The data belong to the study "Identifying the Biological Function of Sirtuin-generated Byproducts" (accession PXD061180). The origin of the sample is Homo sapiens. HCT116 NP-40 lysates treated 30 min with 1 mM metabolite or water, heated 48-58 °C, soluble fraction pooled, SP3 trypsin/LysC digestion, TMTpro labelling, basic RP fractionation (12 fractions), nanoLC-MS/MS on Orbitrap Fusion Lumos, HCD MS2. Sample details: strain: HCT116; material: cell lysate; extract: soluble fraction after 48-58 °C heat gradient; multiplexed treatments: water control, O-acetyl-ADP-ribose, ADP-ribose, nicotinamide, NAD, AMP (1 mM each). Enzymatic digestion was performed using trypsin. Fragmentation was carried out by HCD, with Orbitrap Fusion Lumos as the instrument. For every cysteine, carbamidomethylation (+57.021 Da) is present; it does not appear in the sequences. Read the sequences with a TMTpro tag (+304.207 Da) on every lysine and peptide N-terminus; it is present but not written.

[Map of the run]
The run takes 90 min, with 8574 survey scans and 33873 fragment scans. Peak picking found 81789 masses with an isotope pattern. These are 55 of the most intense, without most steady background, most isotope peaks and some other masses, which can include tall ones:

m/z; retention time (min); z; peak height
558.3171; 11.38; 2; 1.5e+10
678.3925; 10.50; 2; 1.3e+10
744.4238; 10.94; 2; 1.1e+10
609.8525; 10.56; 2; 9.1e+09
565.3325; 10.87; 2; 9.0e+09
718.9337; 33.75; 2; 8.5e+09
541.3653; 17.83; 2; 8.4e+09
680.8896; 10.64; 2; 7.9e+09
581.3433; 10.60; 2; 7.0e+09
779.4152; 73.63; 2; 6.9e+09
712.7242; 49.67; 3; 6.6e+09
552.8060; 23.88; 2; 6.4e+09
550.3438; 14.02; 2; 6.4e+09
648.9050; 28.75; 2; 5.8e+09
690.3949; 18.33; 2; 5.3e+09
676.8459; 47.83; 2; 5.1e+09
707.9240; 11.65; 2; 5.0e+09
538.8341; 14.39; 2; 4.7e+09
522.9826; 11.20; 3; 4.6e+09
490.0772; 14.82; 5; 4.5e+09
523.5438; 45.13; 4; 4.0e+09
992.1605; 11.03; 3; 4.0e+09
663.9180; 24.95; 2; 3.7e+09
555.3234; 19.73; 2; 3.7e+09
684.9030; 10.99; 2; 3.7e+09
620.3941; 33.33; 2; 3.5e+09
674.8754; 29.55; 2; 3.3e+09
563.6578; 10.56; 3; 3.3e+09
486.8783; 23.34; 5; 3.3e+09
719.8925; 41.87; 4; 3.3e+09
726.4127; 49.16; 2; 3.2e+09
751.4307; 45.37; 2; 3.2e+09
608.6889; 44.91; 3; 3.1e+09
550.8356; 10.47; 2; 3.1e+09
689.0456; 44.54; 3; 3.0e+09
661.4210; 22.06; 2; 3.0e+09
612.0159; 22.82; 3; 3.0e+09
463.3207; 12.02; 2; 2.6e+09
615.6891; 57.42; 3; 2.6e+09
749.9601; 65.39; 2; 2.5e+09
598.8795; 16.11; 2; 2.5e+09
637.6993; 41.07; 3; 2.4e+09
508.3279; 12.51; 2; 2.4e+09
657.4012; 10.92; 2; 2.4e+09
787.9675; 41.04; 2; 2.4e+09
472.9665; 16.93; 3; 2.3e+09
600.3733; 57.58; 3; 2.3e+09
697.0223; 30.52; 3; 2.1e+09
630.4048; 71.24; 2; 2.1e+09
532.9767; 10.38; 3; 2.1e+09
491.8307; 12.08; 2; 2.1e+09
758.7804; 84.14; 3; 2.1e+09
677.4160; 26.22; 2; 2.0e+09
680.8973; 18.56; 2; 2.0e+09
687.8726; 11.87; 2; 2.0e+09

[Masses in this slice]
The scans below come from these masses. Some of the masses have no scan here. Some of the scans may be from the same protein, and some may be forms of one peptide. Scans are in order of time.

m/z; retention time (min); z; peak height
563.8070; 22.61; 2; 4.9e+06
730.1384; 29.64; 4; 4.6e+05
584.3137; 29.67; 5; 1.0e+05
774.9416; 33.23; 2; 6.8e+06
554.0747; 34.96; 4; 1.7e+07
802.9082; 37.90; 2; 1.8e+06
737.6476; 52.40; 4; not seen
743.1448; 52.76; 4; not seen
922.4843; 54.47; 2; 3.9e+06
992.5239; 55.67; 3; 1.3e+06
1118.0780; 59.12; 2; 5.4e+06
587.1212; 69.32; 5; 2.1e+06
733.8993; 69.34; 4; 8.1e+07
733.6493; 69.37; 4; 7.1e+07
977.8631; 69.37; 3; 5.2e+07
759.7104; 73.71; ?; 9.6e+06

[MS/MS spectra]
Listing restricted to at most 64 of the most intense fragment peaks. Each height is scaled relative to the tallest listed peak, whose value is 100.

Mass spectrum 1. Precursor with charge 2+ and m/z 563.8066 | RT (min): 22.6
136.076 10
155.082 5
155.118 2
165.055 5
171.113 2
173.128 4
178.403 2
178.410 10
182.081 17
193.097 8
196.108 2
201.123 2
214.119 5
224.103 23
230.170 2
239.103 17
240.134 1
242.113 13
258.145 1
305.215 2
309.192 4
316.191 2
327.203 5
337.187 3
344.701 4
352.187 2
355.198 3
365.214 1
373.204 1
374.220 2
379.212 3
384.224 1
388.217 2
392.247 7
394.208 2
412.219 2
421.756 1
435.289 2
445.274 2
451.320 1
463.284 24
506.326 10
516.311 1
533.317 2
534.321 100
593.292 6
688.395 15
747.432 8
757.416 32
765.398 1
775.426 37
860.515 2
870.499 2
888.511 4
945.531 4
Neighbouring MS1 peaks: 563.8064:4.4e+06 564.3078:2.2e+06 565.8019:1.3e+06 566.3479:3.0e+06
Candidate peptides: {"SAAPGSLGY": "99%"}
Source protein: Heat shock protein 75 kDa, mitochondrial (TRAP1, Q12931)
Identified fragments: 136.076 (imm(Y)) | 155.082 (PG internal) | 171.113 (LG internal) | 173.128 (SL-CO internal) | 182.081 (y1) | 201.123 (SL internal) | 224.103 (PGS-H2O internal) | 239.103 (y2) | 240.134 (AAP internal) | 242.113 (PGS internal) | 258.145 (GSL internal) | 305.215 (tag ion) | 352.187 (y3) | 355.198 (PGSL internal) | 392.247 (b1) | 412.219 (PGSLG internal) | 435.289 (a2) | 445.274 (b2-H2O) | 463.284 (b2) | 506.326 (a3) | 516.311 (b3-H2O) | 534.321 (b3) | 593.292 (y6) | 688.395 (b5) | 747.432 (a6) | 757.416 (b6-H2O) | 775.426 (b6) | 860.515 (a7) | 870.499 (b7-H2O) | 888.511 (b7) | 945.531 (b8)

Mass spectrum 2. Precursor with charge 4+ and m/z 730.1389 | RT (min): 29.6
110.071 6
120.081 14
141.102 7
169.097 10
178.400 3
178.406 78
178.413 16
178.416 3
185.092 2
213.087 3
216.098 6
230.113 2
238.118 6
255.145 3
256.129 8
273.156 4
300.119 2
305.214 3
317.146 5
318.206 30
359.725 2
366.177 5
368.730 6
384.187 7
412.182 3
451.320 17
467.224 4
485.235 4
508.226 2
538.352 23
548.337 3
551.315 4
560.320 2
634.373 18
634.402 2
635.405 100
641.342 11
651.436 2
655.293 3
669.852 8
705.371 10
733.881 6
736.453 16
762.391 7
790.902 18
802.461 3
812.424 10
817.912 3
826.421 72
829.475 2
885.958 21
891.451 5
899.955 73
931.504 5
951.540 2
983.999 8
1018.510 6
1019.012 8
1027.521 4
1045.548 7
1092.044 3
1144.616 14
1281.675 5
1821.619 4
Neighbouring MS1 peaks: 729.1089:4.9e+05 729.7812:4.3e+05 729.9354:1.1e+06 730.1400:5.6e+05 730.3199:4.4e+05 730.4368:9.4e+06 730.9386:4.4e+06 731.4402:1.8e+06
Candidate peptides: {"SLEPAENVHGAGGGAFPASQTPSK": "99%"}
Source protein: Proto-oncogene tyrosine-protein kinase Src (SRC, P12931)
Identified fragments: 110.071 (imm(H)) | 120.081 (imm(F)) | 141.102 (PA-CO internal) | 169.097 (PA internal) | 185.092 (PS internal) | 216.098 (SQ internal) | 230.113 (QT internal) | 238.118 (PAS-H2O internal) | 256.129 (PAS internal) | 305.214 (tag ion) | 317.146 (SQT internal) | 318.206 (y3²⁺) | 359.725 (y4-H2O²⁺) | 368.730 (y4²⁺) | 384.187 (PASQ internal) | 412.182 (PAEN internal) | 451.320 (y1) | 485.235 (PASQT internal) | 538.352 (y2) | 551.315 (y8-H2O²⁺) | 560.320 (y8²⁺) | 634.373 (b3) | 635.405 (y3) | 641.342 (b9²⁺) | 669.852 (b10²⁺) | 705.371 (b11²⁺) | 733.881 (b12²⁺) | 736.453 (y4) | 762.391 (b13²⁺) | 790.902 (b14²⁺) | 802.461 (b5) | 817.912 (b15-NH3²⁺) | 826.421 (b15²⁺) | 899.955 (b16²⁺) | 931.504 (b6) | 951.540 (y6) | 983.999 (b18²⁺) | 1018.510 (b19-H2O²⁺) | 1019.012 (b19-NH3²⁺) | 1027.521 (b19²⁺) | 1045.548 (b7) | 1144.616 (b8) | 1281.675 (b9)

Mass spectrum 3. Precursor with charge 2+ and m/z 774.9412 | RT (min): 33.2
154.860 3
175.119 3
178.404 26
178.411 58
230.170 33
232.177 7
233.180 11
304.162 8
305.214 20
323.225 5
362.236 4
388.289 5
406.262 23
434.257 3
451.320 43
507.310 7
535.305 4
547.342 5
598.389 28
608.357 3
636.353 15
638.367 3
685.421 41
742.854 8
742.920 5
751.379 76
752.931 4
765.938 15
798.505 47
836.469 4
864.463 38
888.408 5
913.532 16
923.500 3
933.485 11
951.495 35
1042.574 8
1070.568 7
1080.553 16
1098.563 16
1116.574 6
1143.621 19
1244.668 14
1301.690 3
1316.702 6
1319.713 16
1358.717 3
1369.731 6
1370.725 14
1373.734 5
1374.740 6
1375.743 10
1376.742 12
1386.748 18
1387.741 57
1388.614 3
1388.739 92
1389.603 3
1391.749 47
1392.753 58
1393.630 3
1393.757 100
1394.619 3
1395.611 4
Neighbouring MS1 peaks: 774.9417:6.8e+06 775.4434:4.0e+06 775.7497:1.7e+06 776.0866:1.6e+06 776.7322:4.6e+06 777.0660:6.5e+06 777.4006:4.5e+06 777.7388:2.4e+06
Candidate peptides: {"TTEDLSFK": "90%"}
Identified fragments: 305.214 (tag ion) | 406.262 (b1) | 451.320 (y1) | 507.310 (b2) | 598.389 (y2) | 608.357 (a3) | 636.353 (b3) | 685.421 (y3) | 751.379 (b4) | 765.938 (precursor-H2O²⁺) | 798.505 (y4) | 836.469 (a5) | 864.463 (b5) | 913.532 (y5) | 923.500 (a6) | 933.485 (b6-H2O) | 951.495 (b6) | 1042.574 (y6) | 1070.568 (a7) | 1080.553 (b7-H2O) | 1098.563 (b7) | 1143.621 (y7)

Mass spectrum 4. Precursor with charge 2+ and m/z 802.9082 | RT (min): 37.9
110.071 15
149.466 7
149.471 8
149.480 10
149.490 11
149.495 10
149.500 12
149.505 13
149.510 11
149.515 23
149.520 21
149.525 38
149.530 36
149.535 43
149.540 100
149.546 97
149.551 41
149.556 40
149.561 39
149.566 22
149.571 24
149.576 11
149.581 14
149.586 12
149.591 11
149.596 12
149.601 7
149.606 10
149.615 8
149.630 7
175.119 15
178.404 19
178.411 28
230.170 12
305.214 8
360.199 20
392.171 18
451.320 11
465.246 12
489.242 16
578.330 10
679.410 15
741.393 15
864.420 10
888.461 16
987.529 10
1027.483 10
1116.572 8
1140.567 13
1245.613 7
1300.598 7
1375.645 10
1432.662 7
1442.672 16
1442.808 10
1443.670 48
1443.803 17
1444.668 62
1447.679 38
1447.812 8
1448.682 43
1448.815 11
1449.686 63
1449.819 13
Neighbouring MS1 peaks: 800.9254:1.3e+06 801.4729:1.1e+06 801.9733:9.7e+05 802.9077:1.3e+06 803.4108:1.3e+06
Candidate peptides: {"CLYFVEEGQR": "90%"}
Source protein: tRNA (uracil-5-)-methyltransferase homolog A (TRMT2A, Q8IZ69)
Identified fragments: 175.119 (y1) | 305.214 (tag ion) | 360.199 (y3) | 465.246 (b1) | 489.242 (y4) | 578.330 (b2) | 741.393 (b3) | 864.420 (y7) | 888.461 (b4) | 987.529 (b5) | 1027.483 (y8) | 1116.572 (b6) | 1140.567 (y9) | 1245.613 (b7)

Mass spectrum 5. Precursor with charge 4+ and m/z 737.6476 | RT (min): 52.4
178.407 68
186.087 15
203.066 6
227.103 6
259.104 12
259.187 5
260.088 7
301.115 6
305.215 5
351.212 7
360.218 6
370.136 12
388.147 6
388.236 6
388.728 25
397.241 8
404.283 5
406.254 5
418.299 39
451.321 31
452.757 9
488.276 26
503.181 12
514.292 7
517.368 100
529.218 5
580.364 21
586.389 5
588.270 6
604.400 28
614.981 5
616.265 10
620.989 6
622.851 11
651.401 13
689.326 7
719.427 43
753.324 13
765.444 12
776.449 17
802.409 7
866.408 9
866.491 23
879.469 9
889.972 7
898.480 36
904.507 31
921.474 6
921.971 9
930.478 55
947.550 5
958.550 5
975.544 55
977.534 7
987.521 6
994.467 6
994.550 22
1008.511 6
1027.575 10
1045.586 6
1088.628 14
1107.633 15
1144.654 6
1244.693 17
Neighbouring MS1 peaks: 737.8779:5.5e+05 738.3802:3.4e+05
Candidate peptides: {"LVSDGQALPEM[Oxidation]EIHLQTNAEK": "99%"}
Source protein: Heat shock protein 75 kDa, mitochondrial (TRAP1, Q12931)
Identified fragments: 186.087 (GQ internal) | 203.066 (SD internal) | 227.103 (PE internal) | 260.088 (SDG internal) | 301.115 (DGQ internal) | 305.215 (tag ion) | 388.147 (SDGQ internal) | 418.299 (b1) | 451.321 (y1) | 503.181 (PEM[Oxidation]E internal) | 517.368 (b2) | 580.364 (y2) | 586.389 (b3-H2O) | 604.400 (b3) | 616.265 (PEM[Oxidation]EI internal) | 622.851 (y8²⁺) | 651.401 (y3) | 719.427 (b4) | 753.324 (PEM[Oxidation]EIH internal) | 765.444 (y4) | 776.449 (b5) | 866.491 (y5) | 898.480 (y13-CH4SO²⁺) | 904.507 (b6) | 921.474 (y13-H2O²⁺) | 921.971 (y13-NH3²⁺) | 930.478 (y13²⁺) | 947.550 (a7) | 975.544 (b7) | 994.550 (y6) | 1088.628 (b8) | 1107.633 (y7) | 1244.693 (y8)

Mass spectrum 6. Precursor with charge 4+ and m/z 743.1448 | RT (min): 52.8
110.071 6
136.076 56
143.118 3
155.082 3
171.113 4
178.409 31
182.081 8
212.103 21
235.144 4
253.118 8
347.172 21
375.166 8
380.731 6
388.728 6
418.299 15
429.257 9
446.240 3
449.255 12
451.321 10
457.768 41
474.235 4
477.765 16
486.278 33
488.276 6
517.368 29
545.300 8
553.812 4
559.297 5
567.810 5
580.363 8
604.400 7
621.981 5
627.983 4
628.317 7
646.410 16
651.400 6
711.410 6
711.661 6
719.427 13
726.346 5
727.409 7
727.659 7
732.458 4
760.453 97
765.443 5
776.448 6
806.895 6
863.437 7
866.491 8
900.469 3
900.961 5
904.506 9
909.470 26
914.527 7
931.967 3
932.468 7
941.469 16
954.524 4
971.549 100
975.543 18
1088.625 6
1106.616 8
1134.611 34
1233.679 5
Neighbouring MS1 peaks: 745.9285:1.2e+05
Relative to scan 5, the neutral mass is about 21.99 Da heavier. The peaks in common include that scan's b6, b7, b8, y1, y2, y3, y4 and y5. Moved by the same mass, divided by the ion's charge: scan 5's y13²⁺ to 941.469.
Candidate peptides: {"LVSDGQALPEM[Oxidation]EIHLQTNAEK + a sodium ion in place of a proton (+21.982 Da) (site open)": "85%", "something unlisted": "15%"}
Source protein: Heat shock protein 75 kDa, mitochondrial (TRAP1, Q12931)
Identified fragments: 110.071 (imm(H)) | 418.299 (b1) | 451.321 (y1) | 517.368 (b2) | 580.363 (y2) | 604.400 (b3) | 627.983 (y13³⁺) | 628.317 (y13³⁺ iso1) | 651.400 (y3) | 719.427 (b4) | 765.443 (y4) | 776.448 (b5) | 866.491 (y5) | 904.506 (b6) | 909.470 (y13-CH4SO²⁺) | 931.967 (b14²⁺) | 932.468 (y13-H2O²⁺) | 941.469 (y13²⁺) | 975.543 (b7) | 1088.625 (b8)

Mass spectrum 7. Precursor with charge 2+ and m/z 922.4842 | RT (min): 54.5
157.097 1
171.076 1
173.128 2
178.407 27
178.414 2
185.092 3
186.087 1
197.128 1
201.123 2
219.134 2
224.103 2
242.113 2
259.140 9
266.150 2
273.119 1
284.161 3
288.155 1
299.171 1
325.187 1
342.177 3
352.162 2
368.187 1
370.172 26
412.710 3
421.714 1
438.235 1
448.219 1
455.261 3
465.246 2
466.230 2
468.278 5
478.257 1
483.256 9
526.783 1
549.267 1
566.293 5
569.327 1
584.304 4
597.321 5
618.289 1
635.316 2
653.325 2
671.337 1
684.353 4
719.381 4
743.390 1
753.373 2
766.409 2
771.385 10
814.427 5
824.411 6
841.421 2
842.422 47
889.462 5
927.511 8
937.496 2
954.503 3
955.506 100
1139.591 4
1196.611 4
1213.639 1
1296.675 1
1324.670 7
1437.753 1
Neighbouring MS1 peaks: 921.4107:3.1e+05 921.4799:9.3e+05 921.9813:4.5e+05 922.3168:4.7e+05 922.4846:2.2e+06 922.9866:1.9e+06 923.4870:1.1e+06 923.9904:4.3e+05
Candidate peptides: {"YESSALPSGQLTSLS": "99%"}
Source protein: Heat shock protein 75 kDa, mitochondrial (TRAP1, Q12931)
Identified fragments: 157.097 (PS-CO internal) | 185.092 (PS internal) | 186.087 (GQ internal) | 201.123 (y2-H2O) | 219.134 (y2) | 224.103 (PSG-H2O internal) | 242.113 (PSG internal) | 273.119 (SGQ internal) | 288.155 (y3-H2O) | 299.171 (GQL internal) | 370.172 (PSGQ internal) | 468.278 (b1) | 483.256 (PSGQL internal) | 569.327 (a2) | 584.304 (PSGQLT internal) | 597.321 (b2) | 684.353 (b3) | 743.390 (a4) | 753.373 (b4-H2O) | 771.385 (b4) | 814.427 (a5) | 824.411 (b5-H2O) | 842.422 (b5) | 889.462 (y9) | 927.511 (a6) | 937.496 (b6-H2O) | 955.506 (b6) | 1139.591 (b8) | 1196.611 (b9) | 1296.675 (a10) | 1324.670 (b10) | 1437.753 (b11)

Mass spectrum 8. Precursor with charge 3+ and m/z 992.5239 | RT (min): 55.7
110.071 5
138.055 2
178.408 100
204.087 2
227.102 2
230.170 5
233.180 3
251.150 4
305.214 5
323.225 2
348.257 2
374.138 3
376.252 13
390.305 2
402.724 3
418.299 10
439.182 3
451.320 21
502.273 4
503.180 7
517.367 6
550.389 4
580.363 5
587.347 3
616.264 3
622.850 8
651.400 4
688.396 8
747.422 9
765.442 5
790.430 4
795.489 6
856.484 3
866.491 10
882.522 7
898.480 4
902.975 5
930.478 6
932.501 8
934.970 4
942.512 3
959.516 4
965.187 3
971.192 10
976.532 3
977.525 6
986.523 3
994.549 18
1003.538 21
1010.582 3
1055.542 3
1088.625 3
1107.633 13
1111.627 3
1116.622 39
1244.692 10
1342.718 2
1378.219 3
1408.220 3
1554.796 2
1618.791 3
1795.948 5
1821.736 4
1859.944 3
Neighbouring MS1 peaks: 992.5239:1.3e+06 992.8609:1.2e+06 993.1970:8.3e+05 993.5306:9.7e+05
Relative to scan 5, the neutral mass is about 27.99 Da heavier. Recurring here: that scan's y3, y4, y5, y6, y7, y8, y8²⁺ and y13²⁺. Moved by the same mass: that scan's b4 to 747.422, b6 to 932.501, b7 to 1003.538, b8 to 1116.622.
Candidate peptides: {"LVS[Formyl]DGQALPEM[Oxidation]EIHLQTNAEK": "85%", "something unlisted": "15%"}
Source protein: Heat shock protein 75 kDa, mitochondrial (TRAP1, Q12931)
Identified fragments: 110.071 (imm(H)) | 227.102 (PE internal) | 251.150 (IH internal) | 305.214 (tag ion) | 374.138 (PEM[Oxidation] internal) | 390.305 (a1) | 418.299 (b1) | 451.320 (y1) | 503.180 (PEM[Oxidation]E internal) | 517.367 (b2) | 580.363 (y2) | 616.264 (PEM[Oxidation]EI internal) | 622.850 (y8²⁺) | 651.400 (y3) | 747.422 (b4) | 765.442 (y4) | 866.491 (y5) | 898.480 (y13-CH4SO²⁺) | 930.478 (y13²⁺) | 932.501 (b6) | 934.970 (b14²⁺) | 971.192 (precursor-CH4SO³⁺) | 976.532 (y6-H2O) | 977.525 (y6-NH3) | 986.523 (precursor-H2O³⁺) | 994.549 (y6) | 1003.538 (b7) | 1055.542 (b16²⁺) | 1088.625 (a8) | 1107.633 (y7) | 1116.622 (b8) | 1244.692 (y8) | 1342.718 (b10) | 1554.796 (b12-CH4SO) | 1618.791 (b12) | 1795.948 (y13-CH4SO) | 1859.944 (y13)

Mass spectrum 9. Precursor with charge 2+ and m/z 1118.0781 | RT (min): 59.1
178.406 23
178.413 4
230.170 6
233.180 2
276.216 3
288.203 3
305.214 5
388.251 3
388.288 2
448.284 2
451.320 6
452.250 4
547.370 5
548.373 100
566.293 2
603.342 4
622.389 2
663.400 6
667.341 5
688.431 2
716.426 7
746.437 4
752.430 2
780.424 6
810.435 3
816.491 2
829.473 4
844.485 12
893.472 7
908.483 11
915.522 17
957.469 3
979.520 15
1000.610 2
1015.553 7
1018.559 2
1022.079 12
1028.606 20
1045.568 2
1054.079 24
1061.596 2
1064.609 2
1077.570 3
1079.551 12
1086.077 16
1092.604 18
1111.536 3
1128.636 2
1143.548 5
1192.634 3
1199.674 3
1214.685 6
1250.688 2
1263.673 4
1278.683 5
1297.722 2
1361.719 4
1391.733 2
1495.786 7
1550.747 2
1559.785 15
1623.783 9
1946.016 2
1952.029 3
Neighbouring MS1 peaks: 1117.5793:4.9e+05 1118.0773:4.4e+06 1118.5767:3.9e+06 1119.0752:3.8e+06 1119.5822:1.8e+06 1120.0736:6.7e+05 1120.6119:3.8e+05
Candidate peptides: {"M[Oxidation]NTLQAIWMM[Dioxidation]DPK": "55%", "M[Oxidation]NTLQAIWM[Dioxidation]MDPK": "35%"}
Too few site-determining ions to place the modification firmly.
Source protein: Heat shock protein 75 kDa, mitochondrial (TRAP1, Q12931)
Identified fragments under the best match: 305.214 (tag ion) | 451.320 (y1) | 452.250 (b1) | 548.373 (y2) | 566.293 (b2) | 603.342 (b3-CH4SO) | 663.400 (y3) | 667.341 (b3) | 716.426 (b4-CH4SO) | 752.430 (a4) | 780.424 (b4) | 844.485 (b5-CH4SO) | 908.483 (b5) | 915.522 (b6-CH4SO) | 957.469 (y5) | 979.520 (b6) | 1028.606 (b7-CH4SO) | 1064.609 (a7) | 1086.077 (precursor-CH4SO²⁺) | 1092.604 (b7) | 1143.548 (y6) | 1214.685 (b8-CH4SO) | 1250.688 (a8) | 1278.683 (b8) | 1623.783 (b11-CH4SO)

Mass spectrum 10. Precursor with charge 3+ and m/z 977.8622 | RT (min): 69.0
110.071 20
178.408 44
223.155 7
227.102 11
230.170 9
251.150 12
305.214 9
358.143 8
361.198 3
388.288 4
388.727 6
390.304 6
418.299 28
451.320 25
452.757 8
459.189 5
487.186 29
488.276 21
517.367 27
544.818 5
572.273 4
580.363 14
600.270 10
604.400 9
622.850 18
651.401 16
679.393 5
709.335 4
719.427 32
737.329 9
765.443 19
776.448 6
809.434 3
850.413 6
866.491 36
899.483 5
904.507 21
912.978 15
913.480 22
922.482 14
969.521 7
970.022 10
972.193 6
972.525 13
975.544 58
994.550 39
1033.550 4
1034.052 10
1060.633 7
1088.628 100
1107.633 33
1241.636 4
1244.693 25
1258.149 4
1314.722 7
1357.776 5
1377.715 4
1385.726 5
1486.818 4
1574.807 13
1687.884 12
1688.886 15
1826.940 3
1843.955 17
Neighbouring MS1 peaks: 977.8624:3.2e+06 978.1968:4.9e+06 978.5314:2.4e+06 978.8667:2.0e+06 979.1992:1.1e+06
Relative to scan 5, this peptide measures about 16.00 Da lighter. Recurring here: that scan's y2, y3, y4, y5, y6, y7, y8 and y8²⁺. Moved by the same mass, divided by the ion's charge: scan 5's y13²⁺ to 922.482.
Candidate peptides: {"LVSDGQALPEMEIHLQTNAEK": "99%"}
Source protein: Heat shock protein 75 kDa, mitochondrial (TRAP1, Q12931)
Identified fragments: 110.071 (imm(H)) | 223.155 (IH-CO internal) | 227.102 (PE internal) | 251.150 (IH internal) | 305.214 (tag ion) | 358.143 (PEM internal) | 390.304 (a1) | 418.299 (b1) | 451.320 (y1) | 487.186 (PEME internal) | 517.367 (b2) | 580.363 (y2) | 600.270 (PEMEI internal) | 604.400 (b3) | 622.850 (y8²⁺) | 651.401 (y3) | 679.393 (y9²⁺) | 719.427 (b4) | 737.329 (PEMEIH internal) | 765.443 (y4) | 776.448 (b5) | 809.434 (y11²⁺) | 866.491 (y5) | 904.507 (b6) | 912.978 (b14²⁺) | 913.480 (y13-H2O²⁺) | 922.482 (y13²⁺) | 969.521 (b15²⁺) | 970.022 (y14-H2O²⁺) | 972.193 (precursor-NH3³⁺) | 972.525 (precursor-NH3³⁺ iso1) | 975.544 (b7) | 994.550 (y6) | 1033.550 (b16²⁺) | 1060.633 (a8) | 1088.628 (b8) | 1107.633 (y7) | 1244.693 (y8) | 1314.722 (b10) | 1357.776 (y9) | 1486.818 (y10) | 1574.807 (b12) | 1687.884 (b13) | 1688.886 (b13 iso1) | 1826.940 (y13-NH3) | 1843.955 (y13)

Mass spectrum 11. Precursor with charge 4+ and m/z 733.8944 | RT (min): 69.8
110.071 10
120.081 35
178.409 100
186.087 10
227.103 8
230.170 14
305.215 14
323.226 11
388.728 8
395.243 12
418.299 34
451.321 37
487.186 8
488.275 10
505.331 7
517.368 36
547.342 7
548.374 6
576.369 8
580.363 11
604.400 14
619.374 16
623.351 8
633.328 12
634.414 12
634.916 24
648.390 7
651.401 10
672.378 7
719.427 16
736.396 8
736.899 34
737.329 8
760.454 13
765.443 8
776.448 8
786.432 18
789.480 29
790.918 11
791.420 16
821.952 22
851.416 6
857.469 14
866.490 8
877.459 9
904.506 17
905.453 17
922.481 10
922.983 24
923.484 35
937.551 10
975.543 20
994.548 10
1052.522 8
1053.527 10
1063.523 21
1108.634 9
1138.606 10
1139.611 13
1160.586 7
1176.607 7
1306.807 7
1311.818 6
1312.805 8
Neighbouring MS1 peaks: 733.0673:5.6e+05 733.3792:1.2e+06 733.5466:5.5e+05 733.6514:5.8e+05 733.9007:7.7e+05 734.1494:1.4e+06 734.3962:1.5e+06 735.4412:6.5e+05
Candidate peptides: {"LVSDGQALPEMEIHLQ[Deamidated]TNAEK": "45%", "LVSDGQALPEMEIHLQTNAEK at M+1": "10%", "something unlisted": "45%"}
Either deamidation, or the instrument picked a heavier isotope.
Source protein: Heat shock protein 75 kDa, mitochondrial (TRAP1, Q12931), if the peptide is right
Identified fragments under the best match: 110.071 (imm(H)) | 305.215 (tag ion) | 418.299 (b1) | 451.321 (y1) | 487.186 (PEME internal) | 517.368 (b2) | 580.363 (y2) | 604.400 (b3) | 651.401 (y3) | 719.427 (b4) | 737.329 (PEMEIH internal) | 765.443 (y4) | 776.448 (b5) | 866.490 (y5) | 904.506 (b6) | 922.983 (y13²⁺) | 923.484 (y13²⁺ iso1) | 975.543 (b7)

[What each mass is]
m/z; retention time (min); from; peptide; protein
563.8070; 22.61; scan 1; SAAPGSLGY; TRAP1
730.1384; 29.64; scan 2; SLEPAENVHGAGGGAFPASQTPSK; SRC
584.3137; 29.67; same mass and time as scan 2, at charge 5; SLEPAENVHGAGGGAFPASQTPSK; SRC
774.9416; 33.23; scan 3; TTEDLSFK; -
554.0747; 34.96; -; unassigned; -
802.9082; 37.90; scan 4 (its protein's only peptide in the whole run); CLYFVEEGQR; TRMT2A (rests on one peptide)
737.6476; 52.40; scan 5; LVSDGQALPEM[Oxidation]EIHLQTNAEK; TRAP1
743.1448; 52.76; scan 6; LVSDGQALPEM[Oxidation]EIHLQTNAEK with a sodium ion in place of a proton (+21.982 Da); the site is not settled; TRAP1
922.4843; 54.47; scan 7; YESSALPSGQLTSLS; TRAP1
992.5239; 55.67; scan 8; LVS[Formyl]DGQALPEM[Oxidation]EIHLQTNAEK; TRAP1
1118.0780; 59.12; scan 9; M[Oxidation]NTLQAIWMM[Dioxidation]DPK (site uncertain); TRAP1
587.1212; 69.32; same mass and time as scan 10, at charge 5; LVSDGQALPEMEIHLQTNAEK; TRAP1
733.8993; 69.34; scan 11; LVSDGQALPEMEIHLQ[Deamidated]TNAEK (only a guess); TRAP1, if the peptide is right
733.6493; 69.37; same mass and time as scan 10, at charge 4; LVSDGQALPEMEIHLQTNAEK; TRAP1
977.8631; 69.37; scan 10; LVSDGQALPEMEIHLQTNAEK; TRAP1
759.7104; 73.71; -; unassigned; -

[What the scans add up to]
- Scans 1, 5, 6, 7, 8, 9 and 10: 4 peptides of Heat shock protein 75 kDa, mitochondrial (TRAP1, Q12931). These scans cover residues 131-151, 221-229, 292-304 and 470-484 of its 704 residues. Scan 11 may belong here too.